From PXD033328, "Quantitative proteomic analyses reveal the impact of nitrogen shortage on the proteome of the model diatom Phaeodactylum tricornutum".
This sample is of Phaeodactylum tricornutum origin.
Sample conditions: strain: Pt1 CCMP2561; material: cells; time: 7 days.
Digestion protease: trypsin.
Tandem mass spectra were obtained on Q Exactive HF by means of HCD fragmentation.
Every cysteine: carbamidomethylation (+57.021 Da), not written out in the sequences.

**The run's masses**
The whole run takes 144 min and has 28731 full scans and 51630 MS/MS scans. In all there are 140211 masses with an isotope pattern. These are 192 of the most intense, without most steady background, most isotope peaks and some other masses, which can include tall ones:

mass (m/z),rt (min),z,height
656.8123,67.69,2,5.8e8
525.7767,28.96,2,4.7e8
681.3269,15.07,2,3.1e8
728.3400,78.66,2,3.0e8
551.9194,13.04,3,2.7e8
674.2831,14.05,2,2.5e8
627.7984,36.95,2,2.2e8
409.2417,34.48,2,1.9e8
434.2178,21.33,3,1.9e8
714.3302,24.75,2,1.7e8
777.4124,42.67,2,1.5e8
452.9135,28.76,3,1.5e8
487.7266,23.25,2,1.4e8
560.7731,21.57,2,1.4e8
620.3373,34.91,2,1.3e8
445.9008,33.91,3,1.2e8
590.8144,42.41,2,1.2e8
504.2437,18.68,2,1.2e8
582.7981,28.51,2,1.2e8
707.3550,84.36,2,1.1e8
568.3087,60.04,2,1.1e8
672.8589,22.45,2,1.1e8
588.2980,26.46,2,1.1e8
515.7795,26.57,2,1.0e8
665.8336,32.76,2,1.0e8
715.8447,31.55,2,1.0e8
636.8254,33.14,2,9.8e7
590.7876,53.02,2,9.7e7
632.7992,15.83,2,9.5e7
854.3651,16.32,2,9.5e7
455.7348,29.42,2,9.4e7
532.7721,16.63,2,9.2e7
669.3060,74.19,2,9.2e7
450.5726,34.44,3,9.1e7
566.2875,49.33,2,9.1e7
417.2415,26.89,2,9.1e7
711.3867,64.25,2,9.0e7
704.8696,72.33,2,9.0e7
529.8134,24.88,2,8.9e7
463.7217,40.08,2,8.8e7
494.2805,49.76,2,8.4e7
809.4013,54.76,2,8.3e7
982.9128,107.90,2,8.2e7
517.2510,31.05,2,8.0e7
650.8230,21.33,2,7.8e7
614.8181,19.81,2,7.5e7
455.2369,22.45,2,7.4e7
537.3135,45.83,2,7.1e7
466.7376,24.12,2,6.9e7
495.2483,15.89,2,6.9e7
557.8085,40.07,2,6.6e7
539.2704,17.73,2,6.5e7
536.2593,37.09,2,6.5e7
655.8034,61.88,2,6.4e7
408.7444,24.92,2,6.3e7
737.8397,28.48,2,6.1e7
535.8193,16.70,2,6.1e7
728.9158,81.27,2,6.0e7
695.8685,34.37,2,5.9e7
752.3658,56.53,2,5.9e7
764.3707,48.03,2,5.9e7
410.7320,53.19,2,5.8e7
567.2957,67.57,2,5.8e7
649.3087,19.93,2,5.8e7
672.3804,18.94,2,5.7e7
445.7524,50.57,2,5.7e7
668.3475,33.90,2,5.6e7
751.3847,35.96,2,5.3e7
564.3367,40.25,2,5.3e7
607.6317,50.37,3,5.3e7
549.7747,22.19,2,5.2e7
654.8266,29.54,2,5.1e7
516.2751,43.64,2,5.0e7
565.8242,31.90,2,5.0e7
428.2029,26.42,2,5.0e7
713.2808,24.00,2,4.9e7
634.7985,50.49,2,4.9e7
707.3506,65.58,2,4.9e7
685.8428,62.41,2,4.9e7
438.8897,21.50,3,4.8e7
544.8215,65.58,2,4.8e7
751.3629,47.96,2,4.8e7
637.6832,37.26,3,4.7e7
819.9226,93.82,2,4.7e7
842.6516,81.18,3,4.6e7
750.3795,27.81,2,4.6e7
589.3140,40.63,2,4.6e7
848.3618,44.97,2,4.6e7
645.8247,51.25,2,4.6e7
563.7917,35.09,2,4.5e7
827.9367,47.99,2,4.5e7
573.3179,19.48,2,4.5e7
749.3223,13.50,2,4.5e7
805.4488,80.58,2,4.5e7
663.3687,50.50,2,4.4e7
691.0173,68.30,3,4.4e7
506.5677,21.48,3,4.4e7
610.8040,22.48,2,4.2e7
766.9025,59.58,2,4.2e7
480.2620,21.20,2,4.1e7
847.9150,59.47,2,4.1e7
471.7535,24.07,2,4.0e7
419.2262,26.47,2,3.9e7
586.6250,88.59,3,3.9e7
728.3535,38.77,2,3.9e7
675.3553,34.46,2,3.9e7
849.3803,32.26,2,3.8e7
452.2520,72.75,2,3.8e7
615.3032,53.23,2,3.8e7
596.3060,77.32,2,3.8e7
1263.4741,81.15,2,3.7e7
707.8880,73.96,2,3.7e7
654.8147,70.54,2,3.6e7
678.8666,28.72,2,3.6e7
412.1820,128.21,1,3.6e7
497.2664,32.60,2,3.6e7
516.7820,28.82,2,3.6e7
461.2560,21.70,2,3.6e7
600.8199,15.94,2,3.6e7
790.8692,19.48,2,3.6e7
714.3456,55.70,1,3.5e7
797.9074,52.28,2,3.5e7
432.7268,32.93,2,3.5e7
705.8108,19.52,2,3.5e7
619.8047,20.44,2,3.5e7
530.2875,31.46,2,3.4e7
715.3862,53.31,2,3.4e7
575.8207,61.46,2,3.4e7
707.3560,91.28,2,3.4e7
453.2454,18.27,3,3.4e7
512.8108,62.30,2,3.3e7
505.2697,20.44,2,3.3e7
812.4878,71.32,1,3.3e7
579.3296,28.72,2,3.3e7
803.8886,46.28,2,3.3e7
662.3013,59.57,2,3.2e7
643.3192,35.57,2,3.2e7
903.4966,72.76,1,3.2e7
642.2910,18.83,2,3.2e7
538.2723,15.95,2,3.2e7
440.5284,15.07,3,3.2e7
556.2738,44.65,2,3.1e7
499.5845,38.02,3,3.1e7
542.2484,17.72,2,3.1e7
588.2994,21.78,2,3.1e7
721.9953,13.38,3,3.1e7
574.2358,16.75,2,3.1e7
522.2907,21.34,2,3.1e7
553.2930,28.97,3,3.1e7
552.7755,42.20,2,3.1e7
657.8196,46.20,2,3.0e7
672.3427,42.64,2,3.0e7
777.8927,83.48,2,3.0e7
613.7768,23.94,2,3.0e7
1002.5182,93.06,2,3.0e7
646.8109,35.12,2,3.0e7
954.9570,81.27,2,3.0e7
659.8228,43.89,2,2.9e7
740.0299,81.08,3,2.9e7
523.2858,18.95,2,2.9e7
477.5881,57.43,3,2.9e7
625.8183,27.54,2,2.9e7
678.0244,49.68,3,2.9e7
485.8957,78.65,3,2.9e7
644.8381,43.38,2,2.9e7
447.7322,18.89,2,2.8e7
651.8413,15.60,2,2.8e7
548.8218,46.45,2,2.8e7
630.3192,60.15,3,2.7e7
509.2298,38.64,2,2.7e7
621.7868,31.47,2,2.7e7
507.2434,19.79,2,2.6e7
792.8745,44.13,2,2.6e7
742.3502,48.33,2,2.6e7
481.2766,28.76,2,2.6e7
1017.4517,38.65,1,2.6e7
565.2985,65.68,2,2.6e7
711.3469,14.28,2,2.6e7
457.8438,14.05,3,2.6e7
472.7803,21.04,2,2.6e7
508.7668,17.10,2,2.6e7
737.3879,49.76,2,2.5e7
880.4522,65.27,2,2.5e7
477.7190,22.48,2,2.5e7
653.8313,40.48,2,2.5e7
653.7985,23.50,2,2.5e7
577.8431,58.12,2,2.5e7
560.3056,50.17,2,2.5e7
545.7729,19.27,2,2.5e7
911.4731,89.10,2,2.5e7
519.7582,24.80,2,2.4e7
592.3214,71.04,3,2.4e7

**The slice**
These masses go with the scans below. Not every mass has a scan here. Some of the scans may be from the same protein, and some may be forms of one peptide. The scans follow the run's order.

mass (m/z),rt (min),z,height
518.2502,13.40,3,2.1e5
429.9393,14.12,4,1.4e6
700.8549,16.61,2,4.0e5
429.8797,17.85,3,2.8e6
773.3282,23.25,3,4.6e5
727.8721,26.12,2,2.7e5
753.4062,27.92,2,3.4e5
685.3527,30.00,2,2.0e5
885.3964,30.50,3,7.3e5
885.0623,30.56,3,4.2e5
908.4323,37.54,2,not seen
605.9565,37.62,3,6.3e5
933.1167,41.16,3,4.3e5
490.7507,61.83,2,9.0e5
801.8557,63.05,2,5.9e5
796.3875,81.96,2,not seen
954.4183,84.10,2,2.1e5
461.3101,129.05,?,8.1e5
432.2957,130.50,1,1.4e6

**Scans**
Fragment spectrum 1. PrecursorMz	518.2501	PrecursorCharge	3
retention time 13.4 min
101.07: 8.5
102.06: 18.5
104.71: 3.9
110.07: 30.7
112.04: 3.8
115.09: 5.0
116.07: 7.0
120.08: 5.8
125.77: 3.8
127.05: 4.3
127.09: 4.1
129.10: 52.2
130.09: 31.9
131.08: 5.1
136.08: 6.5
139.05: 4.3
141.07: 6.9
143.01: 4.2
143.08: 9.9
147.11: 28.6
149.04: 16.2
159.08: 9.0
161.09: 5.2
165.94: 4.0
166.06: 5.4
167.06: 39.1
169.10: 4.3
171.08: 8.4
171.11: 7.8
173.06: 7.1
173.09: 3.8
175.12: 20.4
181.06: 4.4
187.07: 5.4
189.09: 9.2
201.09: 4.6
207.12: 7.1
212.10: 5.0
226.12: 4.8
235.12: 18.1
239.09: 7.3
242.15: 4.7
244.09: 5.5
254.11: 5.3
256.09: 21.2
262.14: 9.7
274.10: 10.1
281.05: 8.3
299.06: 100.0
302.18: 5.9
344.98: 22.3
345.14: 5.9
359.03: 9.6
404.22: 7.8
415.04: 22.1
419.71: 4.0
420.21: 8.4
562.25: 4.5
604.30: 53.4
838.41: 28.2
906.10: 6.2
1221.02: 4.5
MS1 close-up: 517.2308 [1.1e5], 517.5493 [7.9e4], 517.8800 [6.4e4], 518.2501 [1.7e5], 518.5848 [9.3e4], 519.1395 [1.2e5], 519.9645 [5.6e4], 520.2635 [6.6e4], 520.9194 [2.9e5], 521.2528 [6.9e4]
Proposed sequence: ASDAVAAEPHPTGSSR - good, 90%
Marked peaks:
101.07: 8.5 [unknown]
102.06: 18.5 [E immonium]
104.71: 3.9 [unknown]
110.07: 30.7 [H immonium]
112.04: 3.8 [unknown]
115.09: 5.0 [unknown]
116.07: 7.0 [unknown]
120.08: 5.8 [unknown]
125.77: 3.8 [unknown]
127.05: 4.3 [unknown]
127.09: 4.1 [unknown]
129.10: 52.2 [unknown]
130.09: 31.9 [unknown]
131.08: 5.1 [a2]
136.08: 6.5 [unknown]
139.05: 4.3 [unknown]
141.07: 6.9 [b2-H2O]
143.01: 4.2 [unknown]
143.08: 9.9 [unknown]
147.11: 28.6 [unknown]
149.04: 16.2 [unknown]
159.08: 9.0 [b2]
161.09: 5.2 [unknown]
165.94: 4.0 [unknown]
166.06: 5.4 [unknown]
167.06: 39.1 [unknown]
169.10: 4.3 [unknown]
171.08: 8.4 [unknown]
171.11: 7.8 [unknown]
173.06: 7.1 [unknown]
173.09: 3.8 [unknown]
175.12: 20.4 [y1]
181.06: 4.4 [unknown]
187.07: 5.4 [unknown]
189.09: 9.2 [unknown]
201.09: 4.6 [unknown]
207.12: 7.1 [unknown]
212.10: 5.0 [unknown]
226.12: 4.8 [unknown]
235.12: 18.1 [unknown]
239.09: 7.3 [unknown]
242.15: 4.7 [internal-AVA]
244.09: 5.5 [unknown]
254.11: 5.3 [unknown]
256.09: 21.2 [b3-H2O]
262.14: 9.7 [unknown]
274.10: 10.1 [b3]
281.05: 8.3 [unknown]
299.06: 100.0 [unknown]
302.18: 5.9 [unknown]
344.98: 22.3 [unknown]
345.14: 5.9 [b4]
359.03: 9.6 [unknown]
404.22: 7.8 [unknown]
415.04: 22.1 [unknown]
419.71: 4.0 [y8 2+]
420.21: 8.4 [unknown]
562.25: 4.5 [unknown]
604.30: 53.4 [y6]
838.41: 28.2 [y8]
906.10: 6.2 [unknown]
1221.02: 4.5 [unknown]

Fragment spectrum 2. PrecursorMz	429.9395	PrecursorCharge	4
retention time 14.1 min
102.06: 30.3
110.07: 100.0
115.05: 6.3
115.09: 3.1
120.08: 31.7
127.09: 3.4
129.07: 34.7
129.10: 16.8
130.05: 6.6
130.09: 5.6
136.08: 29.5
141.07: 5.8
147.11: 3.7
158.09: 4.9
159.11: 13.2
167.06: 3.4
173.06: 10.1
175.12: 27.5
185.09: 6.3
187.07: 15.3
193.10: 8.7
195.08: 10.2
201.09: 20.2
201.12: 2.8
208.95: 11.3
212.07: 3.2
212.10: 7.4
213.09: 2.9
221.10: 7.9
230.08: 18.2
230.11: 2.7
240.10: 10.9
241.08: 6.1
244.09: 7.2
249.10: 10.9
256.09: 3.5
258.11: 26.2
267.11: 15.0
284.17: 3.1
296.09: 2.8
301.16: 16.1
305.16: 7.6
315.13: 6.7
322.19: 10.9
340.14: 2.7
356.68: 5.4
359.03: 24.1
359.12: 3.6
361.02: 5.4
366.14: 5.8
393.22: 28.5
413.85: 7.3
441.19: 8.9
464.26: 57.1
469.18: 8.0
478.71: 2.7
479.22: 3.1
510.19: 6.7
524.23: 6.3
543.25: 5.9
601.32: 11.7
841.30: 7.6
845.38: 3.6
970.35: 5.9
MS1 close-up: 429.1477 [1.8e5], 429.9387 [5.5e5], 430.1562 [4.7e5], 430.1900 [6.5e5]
Proposed sequence: EQGYHEQDEHAAFR - firm, 99%
Marked peaks:
102.06: 30.3 [a1]
110.07: 100.0 [H immonium]
115.05: 6.3 [unknown]
115.09: 3.1 [unknown]
120.08: 31.7 [F immonium]
127.09: 3.4 [unknown]
129.07: 34.7 [unknown]
129.10: 16.8 [unknown]
130.05: 6.6 [unknown]
130.09: 5.6 [unknown]
136.08: 29.5 [Y immonium]
141.07: 5.8 [unknown]
147.11: 3.7 [unknown]
158.09: 4.9 [y1-NH3]
159.11: 13.2 [unknown]
167.06: 3.4 [unknown]
173.06: 10.1 [unknown]
175.12: 27.5 [y1]
185.09: 6.3 [unknown]
187.07: 15.3 [unknown]
193.10: 8.7 [unknown]
195.08: 10.2 [unknown]
201.09: 20.2 [unknown]
201.12: 2.8 [unknown]
208.95: 11.3 [unknown]
212.07: 3.2 [unknown]
212.10: 7.4 [unknown]
213.09: 2.9 [unknown]
221.10: 7.9 [unknown]
230.08: 18.2 [unknown]
230.11: 2.7 [a2]
240.10: 10.9 [b2-H2O]
241.08: 6.1 [b2-NH3]
244.09: 7.2 [internal-QD]
249.10: 10.9 [internal-HE-H2O]
256.09: 3.5 [unknown]
258.11: 26.2 [b2]
267.11: 15.0 [internal-HE]
284.17: 3.1 [unknown]
296.09: 2.8 [unknown]
301.16: 16.1 [y5 2+]
305.16: 7.6 [y2-NH3]
315.13: 6.7 [b3]
322.19: 10.9 [y2]
340.14: 2.7 [unknown]
356.68: 5.4 [y6-H2O 2+]
359.03: 24.1 [unknown]
359.12: 3.6 [unknown]
361.02: 5.4 [unknown]
366.14: 5.8 [unknown]
393.22: 28.5 [y3]
413.85: 7.3 [y10 3+]
441.19: 8.9 [unknown]
464.26: 57.1 [y4]
469.18: 8.0 [unknown]
478.71: 2.7 [y8-NH3 2+]
479.22: 3.1 [y8-NH3 2+ iso1]
510.19: 6.7 [internal-HEQD]
524.23: 6.3 [unknown]
543.25: 5.9 [unknown]
601.32: 11.7 [y5]
841.30: 7.6 [unknown]
845.38: 3.6 [y7]
970.35: 5.9 [b8-NH3]

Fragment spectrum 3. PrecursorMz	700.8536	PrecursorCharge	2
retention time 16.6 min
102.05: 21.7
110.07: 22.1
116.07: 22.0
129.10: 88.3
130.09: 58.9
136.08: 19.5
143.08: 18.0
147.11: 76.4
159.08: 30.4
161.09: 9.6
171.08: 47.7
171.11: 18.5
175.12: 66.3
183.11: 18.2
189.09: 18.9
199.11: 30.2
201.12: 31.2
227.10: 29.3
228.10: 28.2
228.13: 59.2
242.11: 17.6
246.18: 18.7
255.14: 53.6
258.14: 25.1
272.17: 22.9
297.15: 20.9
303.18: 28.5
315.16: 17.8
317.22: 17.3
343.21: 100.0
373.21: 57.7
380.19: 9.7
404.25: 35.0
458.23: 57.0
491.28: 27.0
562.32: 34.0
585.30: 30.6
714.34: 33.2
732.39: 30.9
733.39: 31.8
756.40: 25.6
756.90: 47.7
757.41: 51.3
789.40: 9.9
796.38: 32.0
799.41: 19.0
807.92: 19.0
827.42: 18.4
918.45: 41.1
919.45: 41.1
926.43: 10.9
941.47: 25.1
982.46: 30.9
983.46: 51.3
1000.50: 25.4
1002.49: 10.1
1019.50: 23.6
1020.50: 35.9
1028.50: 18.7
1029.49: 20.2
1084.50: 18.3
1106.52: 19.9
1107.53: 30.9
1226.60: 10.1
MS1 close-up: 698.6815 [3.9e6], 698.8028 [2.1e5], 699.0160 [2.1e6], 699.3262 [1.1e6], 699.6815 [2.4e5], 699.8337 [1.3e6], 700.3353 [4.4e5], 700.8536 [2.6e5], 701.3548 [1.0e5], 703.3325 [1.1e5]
Proposed sequence: RLEADEINSPEK - firm, 99%
Marked peaks:
102.05: 21.7 [E immonium]
110.07: 22.1 [unknown]
116.07: 22.0 [unknown]
129.10: 88.3 [y1-H2O]
130.09: 58.9 [y1-NH3]
136.08: 19.5 [unknown]
143.08: 18.0 [unknown]
147.11: 76.4 [y1]
159.08: 30.4 [unknown]
161.09: 9.6 [unknown]
171.08: 47.7 [unknown]
171.11: 18.5 [unknown]
175.12: 66.3 [unknown]
183.11: 18.2 [unknown]
189.09: 18.9 [unknown]
199.11: 30.2 [unknown]
201.12: 31.2 [unknown]
227.10: 29.3 [unknown]
228.10: 28.2 [unknown]
228.13: 59.2 [unknown]
242.11: 17.6 [unknown]
246.18: 18.7 [unknown]
255.14: 53.6 [unknown]
258.14: 25.1 [y2-H2O]
272.17: 22.9 [unknown]
297.15: 20.9 [unknown]
303.18: 28.5 [unknown]
315.16: 17.8 [unknown]
317.22: 17.3 [unknown]
343.21: 100.0 [unknown]
373.21: 57.7 [y3]
380.19: 9.7 [unknown]
404.25: 35.0 [unknown]
458.23: 57.0 [unknown]
491.28: 27.0 [unknown]
562.32: 34.0 [unknown]
585.30: 30.6 [b5]
714.34: 33.2 [b6]
732.39: 30.9 [unknown]
733.39: 31.8 [unknown]
756.40: 25.6 [unknown]
756.90: 47.7 [unknown]
757.41: 51.3 [unknown]
789.40: 9.9 [unknown]
796.38: 32.0 [unknown]
799.41: 19.0 [unknown]
807.92: 19.0 [unknown]
827.42: 18.4 [b7]
918.45: 41.1 [unknown]
919.45: 41.1 [unknown]
926.43: 10.9 [unknown]
941.47: 25.1 [b8]
982.46: 30.9 [unknown]
983.46: 51.3 [unknown]
1000.50: 25.4 [a9]
1002.49: 10.1 [y9]
1019.50: 23.6 [unknown]
1020.50: 35.9 [unknown]
1028.50: 18.7 [b9]
1029.49: 20.2 [b9 iso1]
1084.50: 18.3 [unknown]
1106.52: 19.9 [unknown]
1107.53: 30.9 [b10-H2O]
1226.60: 10.1 [y11-H2O]
Likely interfering peptide: GGLSTGESM[Oxidation]ASSAVK, 2+, precursor 699.33. Ions: b3 228.13, y2 246.18, b4 315.16, y3 317.22, y4 404.25, y5 491.28, y6 562.32, y8 796.38

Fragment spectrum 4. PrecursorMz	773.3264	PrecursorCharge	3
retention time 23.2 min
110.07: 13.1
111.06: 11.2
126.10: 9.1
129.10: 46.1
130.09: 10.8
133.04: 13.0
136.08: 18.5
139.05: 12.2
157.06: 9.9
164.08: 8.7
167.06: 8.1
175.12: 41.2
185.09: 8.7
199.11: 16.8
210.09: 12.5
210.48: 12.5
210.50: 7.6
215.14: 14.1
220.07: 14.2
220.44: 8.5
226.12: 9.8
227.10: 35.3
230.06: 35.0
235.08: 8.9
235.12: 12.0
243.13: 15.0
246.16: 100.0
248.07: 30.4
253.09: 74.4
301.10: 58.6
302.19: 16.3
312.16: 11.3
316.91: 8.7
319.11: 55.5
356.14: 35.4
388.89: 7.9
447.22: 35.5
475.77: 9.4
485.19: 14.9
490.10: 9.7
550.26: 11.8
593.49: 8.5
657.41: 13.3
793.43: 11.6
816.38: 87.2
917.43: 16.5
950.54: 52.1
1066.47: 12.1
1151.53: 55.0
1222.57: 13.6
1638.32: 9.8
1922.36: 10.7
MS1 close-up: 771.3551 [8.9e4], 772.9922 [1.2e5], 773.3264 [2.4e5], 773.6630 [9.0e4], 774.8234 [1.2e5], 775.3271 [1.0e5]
Proposed sequence: CSAPEEEYEAPHTPESAADAR with an M+1 precursor - good, 90%
Marked peaks:
110.07: 13.1 [H immonium]
111.06: 11.2 [unknown]
126.10: 9.1 [unknown]
129.10: 46.1 [unknown]
130.09: 10.8 [unknown]
133.04: 13.0 [a1]
136.08: 18.5 [Y immonium]
139.05: 12.2 [unknown]
157.06: 9.9 [unknown]
164.08: 8.7 [unknown]
167.06: 8.1 [unknown]
175.12: 41.2 [y1]
185.09: 8.7 [unknown]
199.11: 16.8 [internal-TP]
210.09: 12.5 [unknown]
210.48: 12.5 [unknown]
210.50: 7.6 [unknown]
215.14: 14.1 [unknown]
220.07: 14.2 [a2]
220.44: 8.5 [unknown]
226.12: 9.8 [unknown]
227.10: 35.3 [internal-PE]
230.06: 35.0 [b2-H2O]
235.08: 8.9 [unknown]
235.12: 12.0 [internal-PH]
243.13: 15.0 [unknown]
246.16: 100.0 [y2]
248.07: 30.4 [b2]
253.09: 74.4 [unknown]
301.10: 58.6 [b3-H2O]
302.19: 16.3 [unknown]
312.16: 11.3 [unknown]
316.91: 8.7 [unknown]
319.11: 55.5 [b3]
356.14: 35.4 [internal-PEE]
388.89: 7.9 [unknown]
447.22: 35.5 [unknown]
475.77: 9.4 [unknown]
485.19: 14.9 [internal-PEEE]
490.10: 9.7 [unknown]
550.26: 11.8 [unknown]
593.49: 8.5 [unknown]
657.41: 13.3 [unknown]
793.43: 11.6 [unknown]
816.38: 87.2 [y8]
917.43: 16.5 [y9]
950.54: 52.1 [unknown]
1066.47: 12.1 [unknown]
1151.53: 55.0 [y11]
1222.57: 13.6 [y12]
1638.32: 9.8 [unknown]
1922.36: 10.7 [unknown]

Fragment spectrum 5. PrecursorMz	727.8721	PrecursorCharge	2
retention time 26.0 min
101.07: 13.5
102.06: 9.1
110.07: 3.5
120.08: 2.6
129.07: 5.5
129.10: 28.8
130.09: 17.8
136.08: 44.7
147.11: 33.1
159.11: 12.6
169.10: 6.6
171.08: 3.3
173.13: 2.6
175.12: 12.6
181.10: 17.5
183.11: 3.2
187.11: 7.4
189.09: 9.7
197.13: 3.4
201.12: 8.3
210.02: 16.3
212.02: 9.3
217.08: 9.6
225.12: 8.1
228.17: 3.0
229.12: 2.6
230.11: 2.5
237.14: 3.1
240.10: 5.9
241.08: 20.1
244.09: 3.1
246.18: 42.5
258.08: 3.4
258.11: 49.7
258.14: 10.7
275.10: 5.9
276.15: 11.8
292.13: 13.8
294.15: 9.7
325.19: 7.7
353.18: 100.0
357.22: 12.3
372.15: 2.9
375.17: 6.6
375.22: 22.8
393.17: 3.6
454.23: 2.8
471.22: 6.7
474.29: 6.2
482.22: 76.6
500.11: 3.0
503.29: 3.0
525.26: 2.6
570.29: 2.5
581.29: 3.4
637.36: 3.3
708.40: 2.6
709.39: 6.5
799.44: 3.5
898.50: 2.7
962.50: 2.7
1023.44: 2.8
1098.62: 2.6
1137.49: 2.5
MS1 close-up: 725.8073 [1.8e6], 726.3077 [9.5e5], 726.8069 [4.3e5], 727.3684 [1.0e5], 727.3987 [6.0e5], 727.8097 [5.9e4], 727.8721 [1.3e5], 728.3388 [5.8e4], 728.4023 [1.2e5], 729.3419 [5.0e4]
Proposed sequence: YQTVVDQQVVM[Oxidation]K with an M+1 precursor - tentative, 40%
Marked peaks:
101.07: 13.5 [Q immonium]
102.06: 9.1 [unknown]
110.07: 3.5 [unknown]
120.08: 2.6 [unknown]
129.07: 5.5 [unknown]
129.10: 28.8 [y1-H2O]
130.09: 17.8 [y1-NH3]
136.08: 44.7 [Y immonium]
147.11: 33.1 [y1]
159.11: 12.6 [unknown]
169.10: 6.6 [unknown]
171.08: 3.3 [unknown]
173.13: 2.6 [unknown]
175.12: 12.6 [unknown]
181.10: 17.5 [unknown]
183.11: 3.2 [unknown]
187.11: 7.4 [unknown]
189.09: 9.7 [unknown]
197.13: 3.4 [unknown]
201.12: 8.3 [unknown]
210.02: 16.3 [unknown]
212.02: 9.3 [unknown]
217.08: 9.6 [unknown]
225.12: 8.1 [unknown]
228.17: 3.0 [unknown]
229.12: 2.6 [unknown]
230.11: 2.5 [unknown]
237.14: 3.1 [unknown]
240.10: 5.9 [unknown]
241.08: 20.1 [unknown]
244.09: 3.1 [unknown]
246.18: 42.5 [unknown]
258.08: 3.4 [unknown]
258.11: 49.7 [unknown]
258.14: 10.7 [unknown]
275.10: 5.9 [b2-NH3]
276.15: 11.8 [unknown]
292.13: 13.8 [b2]
294.15: 9.7 [y2]
325.19: 7.7 [unknown]
353.18: 100.0 [unknown]
357.22: 12.3 [unknown]
372.15: 2.9 [unknown]
375.17: 6.6 [b3-H2O]
375.22: 22.8 [unknown]
393.17: 3.6 [b3]
454.23: 2.8 [unknown]
471.22: 6.7 [unknown]
474.29: 6.2 [unknown]
482.22: 76.6 [unknown]
500.11: 3.0 [unknown]
503.29: 3.0 [unknown]
525.26: 2.6 [unknown]
570.29: 2.5 [unknown]
581.29: 3.4 [unknown]
637.36: 3.3 [unknown]
708.40: 2.6 [unknown]
709.39: 6.5 [unknown]
799.44: 3.5 [unknown]
898.50: 2.7 [y8-CH4SO]
962.50: 2.7 [y8]
1023.44: 2.8 [unknown]
1098.62: 2.6 [unknown]
1137.49: 2.5 [unknown]

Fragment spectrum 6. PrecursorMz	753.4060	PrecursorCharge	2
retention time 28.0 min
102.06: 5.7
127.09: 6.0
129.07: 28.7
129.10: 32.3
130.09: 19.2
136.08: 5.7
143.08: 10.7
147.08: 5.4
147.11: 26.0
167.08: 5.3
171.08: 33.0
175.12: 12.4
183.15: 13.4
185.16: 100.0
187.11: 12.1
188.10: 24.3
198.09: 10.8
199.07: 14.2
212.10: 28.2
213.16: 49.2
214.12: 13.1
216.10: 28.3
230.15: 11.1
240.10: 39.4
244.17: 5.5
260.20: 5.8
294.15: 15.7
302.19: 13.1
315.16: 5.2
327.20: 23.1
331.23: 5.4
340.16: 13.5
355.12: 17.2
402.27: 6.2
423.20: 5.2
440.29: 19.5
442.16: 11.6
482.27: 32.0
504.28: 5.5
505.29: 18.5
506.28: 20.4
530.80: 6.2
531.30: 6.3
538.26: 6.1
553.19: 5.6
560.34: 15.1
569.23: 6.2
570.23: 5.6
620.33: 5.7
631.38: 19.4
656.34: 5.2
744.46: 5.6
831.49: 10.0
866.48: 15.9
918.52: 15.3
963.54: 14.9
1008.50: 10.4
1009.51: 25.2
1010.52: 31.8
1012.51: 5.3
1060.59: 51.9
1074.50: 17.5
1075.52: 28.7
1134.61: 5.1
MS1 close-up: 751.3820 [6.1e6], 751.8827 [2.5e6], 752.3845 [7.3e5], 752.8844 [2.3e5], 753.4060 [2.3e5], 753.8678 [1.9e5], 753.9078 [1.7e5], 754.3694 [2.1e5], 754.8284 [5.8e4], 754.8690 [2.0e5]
Proposed sequence: SVTSAPPPINAPQAR - good, 90%
Marked peaks:
102.06: 5.7 [unknown]
127.09: 6.0 [unknown]
129.07: 28.7 [unknown]
129.10: 32.3 [unknown]
130.09: 19.2 [unknown]
136.08: 5.7 [unknown]
143.08: 10.7 [unknown]
147.08: 5.4 [unknown]
147.11: 26.0 [unknown]
167.08: 5.3 [unknown]
171.08: 33.0 [unknown]
175.12: 12.4 [y1]
183.15: 13.4 [unknown]
185.16: 100.0 [unknown]
187.11: 12.1 [b2]
188.10: 24.3 [unknown]
198.09: 10.8 [unknown]
199.07: 14.2 [unknown]
212.10: 28.2 [unknown]
213.16: 49.2 [unknown]
214.12: 13.1 [unknown]
216.10: 28.3 [unknown]
230.15: 11.1 [unknown]
240.10: 39.4 [unknown]
244.17: 5.5 [unknown]
260.20: 5.8 [unknown]
294.15: 15.7 [unknown]
302.19: 13.1 [unknown]
315.16: 5.2 [unknown]
327.20: 23.1 [unknown]
331.23: 5.4 [unknown]
340.16: 13.5 [unknown]
355.12: 17.2 [unknown]
402.27: 6.2 [unknown]
423.20: 5.2 [unknown]
440.29: 19.5 [unknown]
442.16: 11.6 [unknown]
482.27: 32.0 [y9 2+]
504.28: 5.5 [unknown]
505.29: 18.5 [unknown]
506.28: 20.4 [unknown]
530.80: 6.2 [y10 2+]
531.30: 6.3 [y10 2+ iso1]
538.26: 6.1 [unknown]
553.19: 5.6 [unknown]
560.34: 15.1 [unknown]
569.23: 6.2 [unknown]
570.23: 5.6 [unknown]
620.33: 5.7 [unknown]
631.38: 19.4 [unknown]
656.34: 5.2 [y6]
744.46: 5.6 [unknown]
831.49: 10.0 [unknown]
866.48: 15.9 [y8]
918.52: 15.3 [unknown]
963.54: 14.9 [y9]
1008.50: 10.4 [unknown]
1009.51: 25.2 [unknown]
1010.52: 31.8 [unknown]
1012.51: 5.3 [unknown]
1060.59: 51.9 [y10]
1074.50: 17.5 [unknown]
1075.52: 28.7 [unknown]
1134.61: 5.1 [unknown]

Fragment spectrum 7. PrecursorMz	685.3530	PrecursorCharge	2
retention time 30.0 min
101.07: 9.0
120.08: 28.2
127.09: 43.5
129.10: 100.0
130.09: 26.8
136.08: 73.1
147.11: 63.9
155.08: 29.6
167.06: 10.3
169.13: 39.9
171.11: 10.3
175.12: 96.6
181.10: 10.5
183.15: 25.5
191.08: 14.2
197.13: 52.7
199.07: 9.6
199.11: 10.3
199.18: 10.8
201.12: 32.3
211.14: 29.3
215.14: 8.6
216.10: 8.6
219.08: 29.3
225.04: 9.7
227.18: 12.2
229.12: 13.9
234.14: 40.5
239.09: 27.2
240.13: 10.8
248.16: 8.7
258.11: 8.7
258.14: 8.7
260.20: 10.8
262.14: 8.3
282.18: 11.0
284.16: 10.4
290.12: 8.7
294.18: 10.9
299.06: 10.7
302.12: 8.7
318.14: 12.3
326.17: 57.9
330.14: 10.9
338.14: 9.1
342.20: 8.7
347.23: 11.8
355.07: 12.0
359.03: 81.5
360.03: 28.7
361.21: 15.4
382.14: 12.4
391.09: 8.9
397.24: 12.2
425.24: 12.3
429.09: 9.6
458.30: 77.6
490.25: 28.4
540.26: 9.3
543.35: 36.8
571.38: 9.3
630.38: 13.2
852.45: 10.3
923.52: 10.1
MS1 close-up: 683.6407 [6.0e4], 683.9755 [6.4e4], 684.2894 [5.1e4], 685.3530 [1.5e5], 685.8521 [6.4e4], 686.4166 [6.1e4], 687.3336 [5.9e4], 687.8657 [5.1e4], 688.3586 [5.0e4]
Proposed sequence: GPNNEDLSPVISK - good, 90%
Marked peaks:
101.07: 9.0 [unknown]
120.08: 28.2 [unknown]
127.09: 43.5 [a2]
129.10: 100.0 [y1-H2O]
130.09: 26.8 [y1-NH3]
136.08: 73.1 [unknown]
147.11: 63.9 [y1]
155.08: 29.6 [b2]
167.06: 10.3 [unknown]
169.13: 39.9 [unknown]
171.11: 10.3 [unknown]
175.12: 96.6 [unknown]
181.10: 10.5 [unknown]
183.15: 25.5 [unknown]
191.08: 14.2 [unknown]
197.13: 52.7 [unknown]
199.07: 9.6 [unknown]
199.11: 10.3 [unknown]
199.18: 10.8 [unknown]
201.12: 32.3 [unknown]
211.14: 29.3 [unknown]
215.14: 8.6 [unknown]
216.10: 8.6 [unknown]
219.08: 29.3 [unknown]
225.04: 9.7 [unknown]
227.18: 12.2 [unknown]
229.12: 13.9 [unknown]
234.14: 40.5 [y2]
239.09: 27.2 [unknown]
240.13: 10.8 [unknown]
248.16: 8.7 [unknown]
258.11: 8.7 [unknown]
258.14: 8.7 [unknown]
260.20: 10.8 [unknown]
262.14: 8.3 [unknown]
282.18: 11.0 [unknown]
284.16: 10.4 [unknown]
290.12: 8.7 [unknown]
294.18: 10.9 [unknown]
299.06: 10.7 [unknown]
302.12: 8.7 [unknown]
318.14: 12.3 [unknown]
326.17: 57.9 [unknown]
330.14: 10.9 [unknown]
338.14: 9.1 [unknown]
342.20: 8.7 [unknown]
347.23: 11.8 [y3]
355.07: 12.0 [unknown]
359.03: 81.5 [unknown]
360.03: 28.7 [unknown]
361.21: 15.4 [unknown]
382.14: 12.4 [unknown]
391.09: 8.9 [unknown]
397.24: 12.2 [unknown]
425.24: 12.3 [unknown]
429.09: 9.6 [unknown]
458.30: 77.6 [unknown]
490.25: 28.4 [unknown]
540.26: 9.3 [unknown]
543.35: 36.8 [y5]
571.38: 9.3 [unknown]
630.38: 13.2 [y6]
852.45: 10.3 [unknown]
923.52: 10.1 [unknown]

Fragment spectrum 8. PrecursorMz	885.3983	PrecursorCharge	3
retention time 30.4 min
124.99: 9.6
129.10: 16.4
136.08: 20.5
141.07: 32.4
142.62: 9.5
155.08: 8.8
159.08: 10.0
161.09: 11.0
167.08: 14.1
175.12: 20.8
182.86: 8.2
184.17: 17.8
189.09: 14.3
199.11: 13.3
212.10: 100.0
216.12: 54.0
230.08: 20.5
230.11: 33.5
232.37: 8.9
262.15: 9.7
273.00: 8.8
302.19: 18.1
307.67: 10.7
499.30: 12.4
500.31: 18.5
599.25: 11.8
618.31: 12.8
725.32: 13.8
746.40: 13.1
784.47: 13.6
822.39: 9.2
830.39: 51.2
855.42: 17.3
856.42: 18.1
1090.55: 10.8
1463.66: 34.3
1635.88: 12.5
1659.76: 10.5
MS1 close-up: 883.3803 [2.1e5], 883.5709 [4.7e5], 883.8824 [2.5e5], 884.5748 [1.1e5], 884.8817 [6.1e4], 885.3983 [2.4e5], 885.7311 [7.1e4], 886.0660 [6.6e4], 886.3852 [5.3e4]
Proposed sequence: GTAVYEEEDPVDEENTEKQESVR with an M+1 precursor - good, 90%
Marked peaks:
124.99: 9.6 [unknown]
129.10: 16.4 [unknown]
136.08: 20.5 [Y immonium]
141.07: 32.4 [b2-H2O]
142.62: 9.5 [unknown]
155.08: 8.8 [unknown]
159.08: 10.0 [b2]
161.09: 11.0 [unknown]
167.08: 14.1 [unknown]
175.12: 20.8 [y1]
182.86: 8.2 [unknown]
184.17: 17.8 [unknown]
189.09: 14.3 [unknown]
199.11: 13.3 [unknown]
212.10: 100.0 [b3-H2O]
216.12: 54.0 [unknown]
230.08: 20.5 [unknown]
230.11: 33.5 [b3]
232.37: 8.9 [unknown]
262.15: 9.7 [unknown]
273.00: 8.8 [unknown]
302.19: 18.1 [unknown]
307.67: 10.7 [unknown]
499.30: 12.4 [unknown]
500.31: 18.5 [unknown]
599.25: 11.8 [unknown]
618.31: 12.8 [y5]
725.32: 13.8 [unknown]
746.40: 13.1 [unknown]
784.47: 13.6 [unknown]
822.39: 9.2 [unknown]
830.39: 51.2 [y14 2+]
855.42: 17.3 [unknown]
856.42: 18.1 [unknown]
1090.55: 10.8 [y9]
1463.66: 34.3 [y12]
1635.88: 12.5 [unknown]
1659.76: 10.5 [y14]

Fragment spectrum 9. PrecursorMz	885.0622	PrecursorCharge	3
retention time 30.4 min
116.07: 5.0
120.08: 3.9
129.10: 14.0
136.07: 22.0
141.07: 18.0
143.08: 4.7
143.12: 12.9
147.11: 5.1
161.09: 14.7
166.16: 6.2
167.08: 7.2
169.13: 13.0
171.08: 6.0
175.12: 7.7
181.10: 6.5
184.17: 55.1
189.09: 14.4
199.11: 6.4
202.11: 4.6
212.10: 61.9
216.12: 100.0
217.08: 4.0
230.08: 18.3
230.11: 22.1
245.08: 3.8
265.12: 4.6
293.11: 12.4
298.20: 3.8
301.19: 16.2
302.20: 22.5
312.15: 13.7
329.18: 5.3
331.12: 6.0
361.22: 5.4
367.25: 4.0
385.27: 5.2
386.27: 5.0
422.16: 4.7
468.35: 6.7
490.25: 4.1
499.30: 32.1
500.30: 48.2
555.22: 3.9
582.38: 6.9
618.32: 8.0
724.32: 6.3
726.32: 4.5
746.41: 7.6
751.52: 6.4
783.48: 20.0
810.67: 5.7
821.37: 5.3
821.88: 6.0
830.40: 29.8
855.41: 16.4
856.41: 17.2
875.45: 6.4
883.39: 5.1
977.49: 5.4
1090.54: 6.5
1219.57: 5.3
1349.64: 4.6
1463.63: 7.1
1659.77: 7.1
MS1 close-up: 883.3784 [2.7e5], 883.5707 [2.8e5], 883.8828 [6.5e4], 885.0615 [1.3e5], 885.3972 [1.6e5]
Proposed sequence: GTAVYEEEDPVDEENTEKQESVR - firm, 99%
Marked peaks:
116.07: 5.0 [unknown]
120.08: 3.9 [unknown]
129.10: 14.0 [unknown]
136.07: 22.0 [Y immonium]
141.07: 18.0 [b2-H2O]
143.08: 4.7 [unknown]
143.12: 12.9 [unknown]
147.11: 5.1 [unknown]
161.09: 14.7 [unknown]
166.16: 6.2 [unknown]
167.08: 7.2 [unknown]
169.13: 13.0 [unknown]
171.08: 6.0 [unknown]
175.12: 7.7 [y1]
181.10: 6.5 [unknown]
184.17: 55.1 [unknown]
189.09: 14.4 [unknown]
199.11: 6.4 [unknown]
202.11: 4.6 [unknown]
212.10: 61.9 [b3-H2O]
216.12: 100.0 [unknown]
217.08: 4.0 [unknown]
230.08: 18.3 [unknown]
230.11: 22.1 [b3]
245.08: 3.8 [unknown]
265.12: 4.6 [unknown]
293.11: 12.4 [unknown]
298.20: 3.8 [unknown]
301.19: 16.2 [a4]
302.20: 22.5 [unknown]
312.15: 13.7 [internal-DPV]
329.18: 5.3 [b4]
331.12: 6.0 [unknown]
361.22: 5.4 [y3]
367.25: 4.0 [unknown]
385.27: 5.2 [unknown]
386.27: 5.0 [unknown]
422.16: 4.7 [unknown]
468.35: 6.7 [unknown]
490.25: 4.1 [y4]
499.30: 32.1 [unknown]
500.30: 48.2 [unknown]
555.22: 3.9 [unknown]
582.38: 6.9 [unknown]
618.32: 8.0 [y5]
724.32: 6.3 [unknown]
726.32: 4.5 [unknown]
746.41: 7.6 [y6]
751.52: 6.4 [unknown]
783.48: 20.0 [unknown]
810.67: 5.7 [unknown]
821.37: 5.3 [y14-H2O 2+]
821.88: 6.0 [y14-NH3 2+]
830.40: 29.8 [y14 2+]
855.41: 16.4 [unknown]
856.41: 17.2 [unknown]
875.45: 6.4 [y7]
883.39: 5.1 [unknown]
977.49: 5.4 [unknown]
1090.54: 6.5 [y9]
1219.57: 5.3 [y10]
1349.64: 4.6 [unknown]
1463.63: 7.1 [y12]
1659.77: 7.1 [y14]

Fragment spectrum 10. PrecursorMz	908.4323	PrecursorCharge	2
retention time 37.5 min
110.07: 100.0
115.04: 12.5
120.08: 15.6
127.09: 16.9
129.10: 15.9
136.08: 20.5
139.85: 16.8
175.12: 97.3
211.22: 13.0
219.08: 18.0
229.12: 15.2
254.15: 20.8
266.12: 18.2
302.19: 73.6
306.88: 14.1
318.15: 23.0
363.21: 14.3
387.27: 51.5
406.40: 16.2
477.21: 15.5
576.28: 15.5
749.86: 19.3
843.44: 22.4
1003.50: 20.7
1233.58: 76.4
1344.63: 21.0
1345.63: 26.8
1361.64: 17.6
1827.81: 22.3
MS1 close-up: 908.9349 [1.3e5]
Proposed sequence: M[Oxidation]AVHQTESDEVADVLR - good, 90%
Marked peaks:
110.07: 100.0 [H immonium]
115.04: 12.5 [unknown]
120.08: 15.6 [unknown]
127.09: 16.9 [unknown]
129.10: 15.9 [unknown]
136.08: 20.5 [unknown]
139.85: 16.8 [unknown]
175.12: 97.3 [y1]
211.22: 13.0 [unknown]
219.08: 18.0 [b2]
229.12: 15.2 [unknown]
254.15: 20.8 [b3-CH4SO]
266.12: 18.2 [internal-HQ]
302.19: 73.6 [unknown]
306.88: 14.1 [unknown]
318.15: 23.0 [b3]
363.21: 14.3 [unknown]
387.27: 51.5 [y3]
406.40: 16.2 [unknown]
477.21: 15.5 [unknown]
576.28: 15.5 [unknown]
749.86: 19.3 [y13 2+]
843.44: 22.4 [unknown]
1003.50: 20.7 [y9]
1233.58: 76.4 [y11]
1344.63: 21.0 [y12-NH3]
1345.63: 26.8 [y12-NH3 iso1]
1361.64: 17.6 [y12]
1827.81: 22.3 [unknown]

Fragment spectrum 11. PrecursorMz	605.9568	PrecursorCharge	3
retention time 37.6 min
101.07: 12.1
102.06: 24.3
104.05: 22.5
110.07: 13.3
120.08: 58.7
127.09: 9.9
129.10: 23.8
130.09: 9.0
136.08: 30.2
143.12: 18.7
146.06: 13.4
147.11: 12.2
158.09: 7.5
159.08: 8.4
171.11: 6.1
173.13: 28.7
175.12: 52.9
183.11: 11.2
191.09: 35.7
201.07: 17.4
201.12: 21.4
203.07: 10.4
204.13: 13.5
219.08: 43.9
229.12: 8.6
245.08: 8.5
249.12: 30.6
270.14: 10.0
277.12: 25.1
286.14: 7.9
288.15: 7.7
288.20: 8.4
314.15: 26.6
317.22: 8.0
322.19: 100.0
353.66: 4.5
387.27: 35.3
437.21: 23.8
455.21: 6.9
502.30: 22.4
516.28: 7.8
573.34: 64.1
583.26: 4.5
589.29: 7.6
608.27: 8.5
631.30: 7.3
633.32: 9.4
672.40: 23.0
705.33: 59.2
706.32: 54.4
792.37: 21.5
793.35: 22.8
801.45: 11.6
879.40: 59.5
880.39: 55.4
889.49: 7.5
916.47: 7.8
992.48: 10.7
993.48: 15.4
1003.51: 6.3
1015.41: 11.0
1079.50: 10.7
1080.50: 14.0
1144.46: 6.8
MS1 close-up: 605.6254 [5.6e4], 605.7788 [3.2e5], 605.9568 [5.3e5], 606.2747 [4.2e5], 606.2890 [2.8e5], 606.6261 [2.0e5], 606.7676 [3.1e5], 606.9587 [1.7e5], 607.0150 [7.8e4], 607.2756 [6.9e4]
Same neutral mass as scan 10, at another charge and at about the same time. Recurring here: scan 10's b2, y1, y3 and y9.
Proposed sequence: M[Oxidation]AVHQTESDEVADVLR - firm, 99%
Marked peaks:
101.07: 12.1 [Q immonium]
102.06: 24.3 [E immonium]
104.05: 22.5 [M immonium]
110.07: 13.3 [H immonium]
120.08: 58.7 [unknown]
127.09: 9.9 [unknown]
129.10: 23.8 [unknown]
130.09: 9.0 [unknown]
136.08: 30.2 [unknown]
143.12: 18.7 [unknown]
146.06: 13.4 [unknown]
147.11: 12.2 [unknown]
158.09: 7.5 [y1-NH3]
159.08: 8.4 [unknown]
171.11: 6.1 [unknown]
173.13: 28.7 [unknown]
175.12: 52.9 [y1]
183.11: 11.2 [unknown]
191.09: 35.7 [a2]
201.07: 17.4 [b2-H2O]
201.12: 21.4 [unknown]
203.07: 10.4 [unknown]
204.13: 13.5 [unknown]
219.08: 43.9 [b2]
229.12: 8.6 [unknown]
245.08: 8.5 [unknown]
249.12: 30.6 [unknown]
270.14: 10.0 [unknown]
277.12: 25.1 [unknown]
286.14: 7.9 [internal-VAD]
288.15: 7.7 [unknown]
288.20: 8.4 [y2]
314.15: 26.6 [unknown]
317.22: 8.0 [unknown]
322.19: 100.0 [unknown]
353.66: 4.5 [unknown]
387.27: 35.3 [y3]
437.21: 23.8 [unknown]
455.21: 6.9 [b4]
502.30: 22.4 [y4]
516.28: 7.8 [unknown]
573.34: 64.1 [y5]
583.26: 4.5 [b5]
589.29: 7.6 [unknown]
608.27: 8.5 [unknown]
631.30: 7.3 [unknown]
633.32: 9.4 [unknown]
672.40: 23.0 [y6]
705.33: 59.2 [unknown]
706.32: 54.4 [unknown]
792.37: 21.5 [unknown]
793.35: 22.8 [unknown]
801.45: 11.6 [y7]
879.40: 59.5 [unknown]
880.39: 55.4 [unknown]
889.49: 7.5 [unknown]
916.47: 7.8 [y8]
992.48: 10.7 [unknown]
993.48: 15.4 [unknown]
1003.51: 6.3 [y9]
1015.41: 11.0 [b9]
1079.50: 10.7 [unknown]
1080.50: 14.0 [unknown]
1144.46: 6.8 [b10]
Likely interfering peptide: MSISSPGNDFR, 2+, precursor 605.78. Ions: y2 322.19, y3 437.21, y6 705.33, y7 792.37, y8 879.40, y9 992.48

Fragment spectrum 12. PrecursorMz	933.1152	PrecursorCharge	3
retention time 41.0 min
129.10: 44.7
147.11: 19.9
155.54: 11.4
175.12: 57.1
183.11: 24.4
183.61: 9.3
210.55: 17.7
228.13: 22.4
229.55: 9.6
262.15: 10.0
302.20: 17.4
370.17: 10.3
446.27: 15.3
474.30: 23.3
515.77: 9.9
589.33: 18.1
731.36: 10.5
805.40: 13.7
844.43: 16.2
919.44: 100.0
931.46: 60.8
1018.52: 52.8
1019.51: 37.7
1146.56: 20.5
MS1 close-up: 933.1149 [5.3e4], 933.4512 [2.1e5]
Proposed sequence: LNPSVTHNSNLDGSGSAQVNTDDVSLR - good, 90%
Marked peaks:
129.10: 44.7 [unknown]
147.11: 19.9 [unknown]
155.54: 11.4 [unknown]
175.12: 57.1 [y1]
183.11: 24.4 [unknown]
183.61: 9.3 [unknown]
210.55: 17.7 [unknown]
228.13: 22.4 [b2]
229.55: 9.6 [unknown]
262.15: 10.0 [unknown]
302.20: 17.4 [unknown]
370.17: 10.3 [unknown]
446.27: 15.3 [unknown]
474.30: 23.3 [y4]
515.77: 9.9 [unknown]
589.33: 18.1 [y5]
731.36: 10.5 [unknown]
805.40: 13.7 [y7]
844.43: 16.2 [unknown]
919.44: 100.0 [y8]
931.46: 60.8 [unknown]
1018.52: 52.8 [y9]
1019.51: 37.7 [unknown]
1146.56: 20.5 [unknown]

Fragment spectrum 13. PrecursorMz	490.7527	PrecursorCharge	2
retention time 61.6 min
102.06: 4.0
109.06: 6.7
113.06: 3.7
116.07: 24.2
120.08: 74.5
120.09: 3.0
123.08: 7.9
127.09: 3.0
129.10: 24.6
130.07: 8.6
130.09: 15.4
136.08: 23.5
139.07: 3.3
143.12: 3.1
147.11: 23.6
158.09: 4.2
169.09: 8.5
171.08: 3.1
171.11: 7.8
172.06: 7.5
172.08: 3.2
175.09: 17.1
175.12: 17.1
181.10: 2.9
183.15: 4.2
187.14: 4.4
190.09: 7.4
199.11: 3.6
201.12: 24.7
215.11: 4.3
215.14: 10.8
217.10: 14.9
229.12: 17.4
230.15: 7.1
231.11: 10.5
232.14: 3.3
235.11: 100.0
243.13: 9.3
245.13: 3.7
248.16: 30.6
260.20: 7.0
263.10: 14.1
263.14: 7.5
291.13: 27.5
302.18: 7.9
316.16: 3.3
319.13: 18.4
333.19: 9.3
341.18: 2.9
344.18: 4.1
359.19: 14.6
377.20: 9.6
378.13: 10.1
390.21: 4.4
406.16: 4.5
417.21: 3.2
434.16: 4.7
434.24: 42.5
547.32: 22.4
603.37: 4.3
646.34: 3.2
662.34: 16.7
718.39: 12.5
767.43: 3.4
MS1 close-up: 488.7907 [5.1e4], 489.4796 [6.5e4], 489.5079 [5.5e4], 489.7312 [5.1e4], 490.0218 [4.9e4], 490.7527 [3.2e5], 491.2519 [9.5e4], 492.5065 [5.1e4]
Proposed sequence: DFDILETK - firm, 98%
Marked peaks:
102.06: 4.0 [E immonium]
109.06: 6.7 [unknown]
113.06: 3.7 [unknown]
116.07: 24.2 [unknown]
120.08: 74.5 [F immonium]
120.09: 3.0 [unknown]
123.08: 7.9 [unknown]
127.09: 3.0 [unknown]
129.10: 24.6 [y1-H2O]
130.07: 8.6 [unknown]
130.09: 15.4 [y1-NH3]
136.08: 23.5 [unknown]
139.07: 3.3 [unknown]
143.12: 3.1 [unknown]
147.11: 23.6 [y1]
158.09: 4.2 [unknown]
169.09: 8.5 [unknown]
171.08: 3.1 [unknown]
171.11: 7.8 [unknown]
172.06: 7.5 [unknown]
172.08: 3.2 [unknown]
175.09: 17.1 [unknown]
175.12: 17.1 [unknown]
181.10: 2.9 [unknown]
183.15: 4.2 [unknown]
187.14: 4.4 [unknown]
190.09: 7.4 [unknown]
199.11: 3.6 [unknown]
201.12: 24.7 [unknown]
215.11: 4.3 [unknown]
215.14: 10.8 [unknown]
217.10: 14.9 [unknown]
229.12: 17.4 [unknown]
230.15: 7.1 [y2-H2O]
231.11: 10.5 [unknown]
232.14: 3.3 [unknown]
235.11: 100.0 [a2]
243.13: 9.3 [unknown]
245.13: 3.7 [unknown]
248.16: 30.6 [y2]
260.20: 7.0 [unknown]
263.10: 14.1 [b2]
263.14: 7.5 [unknown]
291.13: 27.5 [unknown]
302.18: 7.9 [unknown]
316.16: 3.3 [unknown]
319.13: 18.4 [unknown]
333.19: 9.3 [unknown]
341.18: 2.9 [unknown]
344.18: 4.1 [internal-LET]
359.19: 14.6 [y3-H2O]
377.20: 9.6 [y3]
378.13: 10.1 [b3]
390.21: 4.4 [unknown]
406.16: 4.5 [unknown]
417.21: 3.2 [unknown]
434.16: 4.7 [unknown]
434.24: 42.5 [unknown]
547.32: 22.4 [unknown]
603.37: 4.3 [y5]
646.34: 3.2 [unknown]
662.34: 16.7 [unknown]
718.39: 12.5 [y6]
767.43: 3.4 [unknown]

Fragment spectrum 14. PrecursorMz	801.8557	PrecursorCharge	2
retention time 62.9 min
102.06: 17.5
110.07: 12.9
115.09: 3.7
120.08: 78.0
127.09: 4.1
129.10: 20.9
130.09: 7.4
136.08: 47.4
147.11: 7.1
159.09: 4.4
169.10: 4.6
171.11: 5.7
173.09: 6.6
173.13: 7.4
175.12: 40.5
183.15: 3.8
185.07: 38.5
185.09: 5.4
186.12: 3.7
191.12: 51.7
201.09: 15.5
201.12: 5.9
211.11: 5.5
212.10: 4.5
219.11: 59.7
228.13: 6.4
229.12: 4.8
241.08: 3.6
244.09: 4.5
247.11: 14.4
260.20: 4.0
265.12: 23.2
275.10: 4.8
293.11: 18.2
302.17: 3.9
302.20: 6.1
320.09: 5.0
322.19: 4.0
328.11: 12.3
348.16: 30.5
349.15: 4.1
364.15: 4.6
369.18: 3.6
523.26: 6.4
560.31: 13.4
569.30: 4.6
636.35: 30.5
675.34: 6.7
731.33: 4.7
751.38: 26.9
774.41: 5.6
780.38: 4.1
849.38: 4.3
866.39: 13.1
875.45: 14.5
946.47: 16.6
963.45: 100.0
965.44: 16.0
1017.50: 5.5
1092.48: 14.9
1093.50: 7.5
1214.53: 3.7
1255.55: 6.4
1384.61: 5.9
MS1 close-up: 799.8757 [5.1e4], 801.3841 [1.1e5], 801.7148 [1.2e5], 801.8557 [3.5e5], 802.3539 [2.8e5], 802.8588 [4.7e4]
Proposed sequence: FAEYEPDDLNSFR - firm, 99%
Marked peaks:
102.06: 17.5 [E immonium]
110.07: 12.9 [unknown]
115.09: 3.7 [unknown]
120.08: 78.0 [F immonium]
127.09: 4.1 [unknown]
129.10: 20.9 [unknown]
130.09: 7.4 [unknown]
136.08: 47.4 [Y immonium]
147.11: 7.1 [unknown]
159.09: 4.4 [unknown]
169.10: 4.6 [unknown]
171.11: 5.7 [unknown]
173.09: 6.6 [internal-AE-CO]
173.13: 7.4 [unknown]
175.12: 40.5 [y1]
183.15: 3.8 [unknown]
185.07: 38.5 [unknown]
185.09: 5.4 [unknown]
186.12: 3.7 [unknown]
191.12: 51.7 [a2]
201.09: 15.5 [internal-AE]
201.12: 5.9 [internal-DL-CO]
211.11: 5.5 [unknown]
212.10: 4.5 [unknown]
219.11: 59.7 [b2]
228.13: 6.4 [internal-LN]
229.12: 4.8 [internal-DL]
241.08: 3.6 [unknown]
244.09: 4.5 [unknown]
247.11: 14.4 [unknown]
260.20: 4.0 [unknown]
265.12: 23.2 [internal-EY-CO]
275.10: 4.8 [internal-EY-H2O]
293.11: 18.2 [internal-EY]
302.17: 3.9 [unknown]
302.20: 6.1 [unknown]
320.09: 5.0 [unknown]
322.19: 4.0 [y2]
328.11: 12.3 [internal-PDD]
348.16: 30.5 [b3]
349.15: 4.1 [internal-NSF]
364.15: 4.6 [unknown]
369.18: 3.6 [unknown]
523.26: 6.4 [y4]
560.31: 13.4 [unknown]
569.30: 4.6 [unknown]
636.35: 30.5 [y5]
675.34: 6.7 [unknown]
731.33: 4.7 [unknown]
751.38: 26.9 [y6]
774.41: 5.6 [unknown]
780.38: 4.1 [unknown]
849.38: 4.3 [y7-NH3]
866.39: 13.1 [y7]
875.45: 14.5 [unknown]
946.47: 16.6 [unknown]
963.45: 100.0 [y8]
965.44: 16.0 [unknown]
1017.50: 5.5 [unknown]
1092.48: 14.9 [y9]
1093.50: 7.5 [unknown]
1214.53: 3.7 [unknown]
1255.55: 6.4 [y10]
1384.61: 5.9 [y11]

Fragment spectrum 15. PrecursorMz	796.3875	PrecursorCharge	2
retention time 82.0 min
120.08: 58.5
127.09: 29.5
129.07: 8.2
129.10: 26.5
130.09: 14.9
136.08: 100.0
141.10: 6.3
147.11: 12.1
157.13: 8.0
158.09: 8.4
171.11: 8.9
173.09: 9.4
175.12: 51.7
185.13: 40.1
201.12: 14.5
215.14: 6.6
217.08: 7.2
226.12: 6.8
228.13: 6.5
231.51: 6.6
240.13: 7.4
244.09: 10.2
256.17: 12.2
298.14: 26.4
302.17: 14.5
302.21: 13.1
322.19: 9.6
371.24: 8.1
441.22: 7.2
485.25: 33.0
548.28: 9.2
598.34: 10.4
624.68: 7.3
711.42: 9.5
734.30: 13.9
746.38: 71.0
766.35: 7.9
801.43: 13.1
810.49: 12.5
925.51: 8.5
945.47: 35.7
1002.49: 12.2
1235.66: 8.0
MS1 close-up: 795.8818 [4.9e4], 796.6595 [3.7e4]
Proposed sequence: YSDNGQDVLIYFR with an M+2 precursor - good, 95%
Marked peaks:
120.08: 58.5 [F immonium]
127.09: 29.5 [unknown]
129.07: 8.2 [unknown]
129.10: 26.5 [unknown]
130.09: 14.9 [unknown]
136.08: 100.0 [Y immonium]
141.10: 6.3 [unknown]
147.11: 12.1 [unknown]
157.13: 8.0 [unknown]
158.09: 8.4 [y1-NH3]
171.11: 8.9 [unknown]
173.09: 9.4 [unknown]
175.12: 51.7 [y1]
185.13: 40.1 [unknown]
201.12: 14.5 [unknown]
215.14: 6.6 [unknown]
217.08: 7.2 [unknown]
226.12: 6.8 [unknown]
228.13: 6.5 [unknown]
231.51: 6.6 [unknown]
240.13: 7.4 [unknown]
244.09: 10.2 [unknown]
256.17: 12.2 [unknown]
298.14: 26.4 [unknown]
302.17: 14.5 [unknown]
302.21: 13.1 [unknown]
322.19: 9.6 [y2]
371.24: 8.1 [unknown]
441.22: 7.2 [unknown]
485.25: 33.0 [y3]
548.28: 9.2 [unknown]
598.34: 10.4 [y4]
624.68: 7.3 [unknown]
711.42: 9.5 [y5]
734.30: 13.9 [unknown]
746.38: 71.0 [unknown]
766.35: 7.9 [unknown]
801.43: 13.1 [unknown]
810.49: 12.5 [y6]
925.51: 8.5 [y7]
945.47: 35.7 [unknown]
1002.49: 12.2 [unknown]
1235.66: 8.0 [unknown]

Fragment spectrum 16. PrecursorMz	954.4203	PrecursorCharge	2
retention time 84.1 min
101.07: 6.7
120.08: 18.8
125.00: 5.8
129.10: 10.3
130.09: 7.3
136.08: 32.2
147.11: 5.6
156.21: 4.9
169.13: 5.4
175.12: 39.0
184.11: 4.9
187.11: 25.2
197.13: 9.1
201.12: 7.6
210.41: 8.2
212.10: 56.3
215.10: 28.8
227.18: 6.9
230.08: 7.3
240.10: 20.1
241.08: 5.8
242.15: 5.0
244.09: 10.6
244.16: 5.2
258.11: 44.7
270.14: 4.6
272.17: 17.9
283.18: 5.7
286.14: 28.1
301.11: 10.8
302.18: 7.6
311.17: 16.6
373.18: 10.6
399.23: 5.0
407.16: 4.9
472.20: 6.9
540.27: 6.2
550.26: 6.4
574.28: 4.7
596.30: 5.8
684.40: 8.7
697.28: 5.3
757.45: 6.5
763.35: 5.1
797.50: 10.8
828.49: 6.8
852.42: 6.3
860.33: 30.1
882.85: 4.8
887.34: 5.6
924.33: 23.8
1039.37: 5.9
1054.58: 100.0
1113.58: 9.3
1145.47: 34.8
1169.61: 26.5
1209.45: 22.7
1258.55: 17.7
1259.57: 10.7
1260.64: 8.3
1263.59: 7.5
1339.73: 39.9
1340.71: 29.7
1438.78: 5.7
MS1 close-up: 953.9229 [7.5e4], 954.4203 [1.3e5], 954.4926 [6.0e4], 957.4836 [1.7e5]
Proposed sequence: DVAADLLGLDGADEDM[Oxidation]DR with an M+1 precursor - fair, 80%
Marked peaks:
101.07: 6.7 [unknown]
120.08: 18.8 [unknown]
125.00: 5.8 [unknown]
129.10: 10.3 [unknown]
130.09: 7.3 [unknown]
136.08: 32.2 [unknown]
147.11: 5.6 [unknown]
156.21: 4.9 [unknown]
169.13: 5.4 [unknown]
175.12: 39.0 [y1]
184.11: 4.9 [unknown]
187.11: 25.2 [a2]
197.13: 9.1 [unknown]
201.12: 7.6 [unknown]
210.41: 8.2 [unknown]
212.10: 56.3 [unknown]
215.10: 28.8 [b2]
227.18: 6.9 [unknown]
230.08: 7.3 [unknown]
240.10: 20.1 [unknown]
241.08: 5.8 [unknown]
242.15: 5.0 [unknown]
244.09: 10.6 [unknown]
244.16: 5.2 [unknown]
258.11: 44.7 [unknown]
270.14: 4.6 [unknown]
272.17: 17.9 [unknown]
283.18: 5.7 [unknown]
286.14: 28.1 [b3]
301.11: 10.8 [unknown]
302.18: 7.6 [unknown]
311.17: 16.6 [unknown]
373.18: 10.6 [y3-CH4SO]
399.23: 5.0 [unknown]
407.16: 4.9 [unknown]
472.20: 6.9 [b5]
540.27: 6.2 [unknown]
550.26: 6.4 [unknown]
574.28: 4.7 [unknown]
596.30: 5.8 [unknown]
684.40: 8.7 [unknown]
697.28: 5.3 [unknown]
757.45: 6.5 [unknown]
763.35: 5.1 [unknown]
797.50: 10.8 [unknown]
828.49: 6.8 [unknown]
852.42: 6.3 [unknown]
860.33: 30.1 [y8-CH4SO]
882.85: 4.8 [unknown]
887.34: 5.6 [unknown]
924.33: 23.8 [y8]
1039.37: 5.9 [y9]
1054.58: 100.0 [unknown]
1113.58: 9.3 [unknown]
1145.47: 34.8 [y11-CH4SO]
1169.61: 26.5 [unknown]
1209.45: 22.7 [y11]
1258.55: 17.7 [y12-CH4SO]
1259.57: 10.7 [unknown]
1260.64: 8.3 [unknown]
1263.59: 7.5 [unknown]
1339.73: 39.9 [unknown]
1340.71: 29.7 [unknown]
1438.78: 5.7 [unknown]

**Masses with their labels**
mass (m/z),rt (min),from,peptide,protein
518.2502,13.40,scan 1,ASDAVAAEPHPTGSSR,Uncharacterized protein (B7FTY9)
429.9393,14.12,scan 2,EQGYHEQDEHAAFR,Sec23
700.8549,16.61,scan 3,RLEADEINSPEK,Uncharacterized protein (B7FTY9)
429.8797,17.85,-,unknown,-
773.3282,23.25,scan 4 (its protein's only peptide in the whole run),CSAPEEEYEAPHTPESAADAR with an M+1 precursor,CW-type domain-containing protein (A0A8J9S2Q7) (rests on one peptide)
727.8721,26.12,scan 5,YQTVVDQQVVM[Oxidation]K with an M+1 precursor (only a guess),"Uncharacterized protein (B7FTY9), if the peptide is right"
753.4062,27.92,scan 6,SVTSAPPPINAPQAR,Uncharacterized protein (B7FTY9)
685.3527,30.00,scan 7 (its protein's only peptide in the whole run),GPNNEDLSPVISK,YEATS domain-containing protein (A0A8J9X9H2) (rests on one peptide)
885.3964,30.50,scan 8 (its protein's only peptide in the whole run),GTAVYEEEDPVDEENTEKQESVR with an M+1 precursor,CW-type domain-containing protein (A0A8J9S2Q7) (rests on one peptide)
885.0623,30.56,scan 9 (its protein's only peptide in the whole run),GTAVYEEEDPVDEENTEKQESVR,CW-type domain-containing protein (A0A8J9S2Q7) (rests on one peptide)
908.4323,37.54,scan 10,M[Oxidation]AVHQTESDEVADVLR,Sec23
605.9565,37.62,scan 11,M[Oxidation]AVHQTESDEVADVLR,Sec23
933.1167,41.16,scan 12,LNPSVTHNSNLDGSGSAQVNTDDVSLR,Sec23
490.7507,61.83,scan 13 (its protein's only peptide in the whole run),DFDILETK,Single-stranded DNA-binding protein (A0A8J9T8Y4) (rests on one peptide)
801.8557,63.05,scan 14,FAEYEPDDLNSFR,Sec23
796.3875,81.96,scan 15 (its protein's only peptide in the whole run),YSDNGQDVLIYFR with an M+2 precursor,Fe-S metabolism associated domain-containing protein (A0A8J9SH24) (rests on one peptide)
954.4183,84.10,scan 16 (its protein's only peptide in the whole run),DVAADLLGLDGADEDM[Oxidation]DR with an M+1 precursor (uncertain),"CW-type domain-containing protein (A0A8J9S2Q7), if the peptide is right (rests on one peptide)"
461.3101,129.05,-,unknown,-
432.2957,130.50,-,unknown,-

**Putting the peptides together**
- Scans 1, 3 and 6: 3 peptides of Uncharacterized protein (PHATRDRAFT_44399, B7FTY9). These scans cover residues 546-560, 763-778 and 867-878 of its 1386 residues. Scan 5 may belong here too.
- Scans 2, 10, 11, 12 and 14: 4 peptides of Protein transport protein SEC23 (Sec23, B7FP49). These scans cover residues 527-542, 555-567, 667-680 and 720-746 of its 759 residues.
- Scans 4, 8 and 9: 2 peptides of CW-type domain-containing protein (PTTT1_LOCUS5299, A0A8J9S2Q7). These scans cover residues 96-118 and 219-239 of its 350 residues. Scan 16 may belong here too.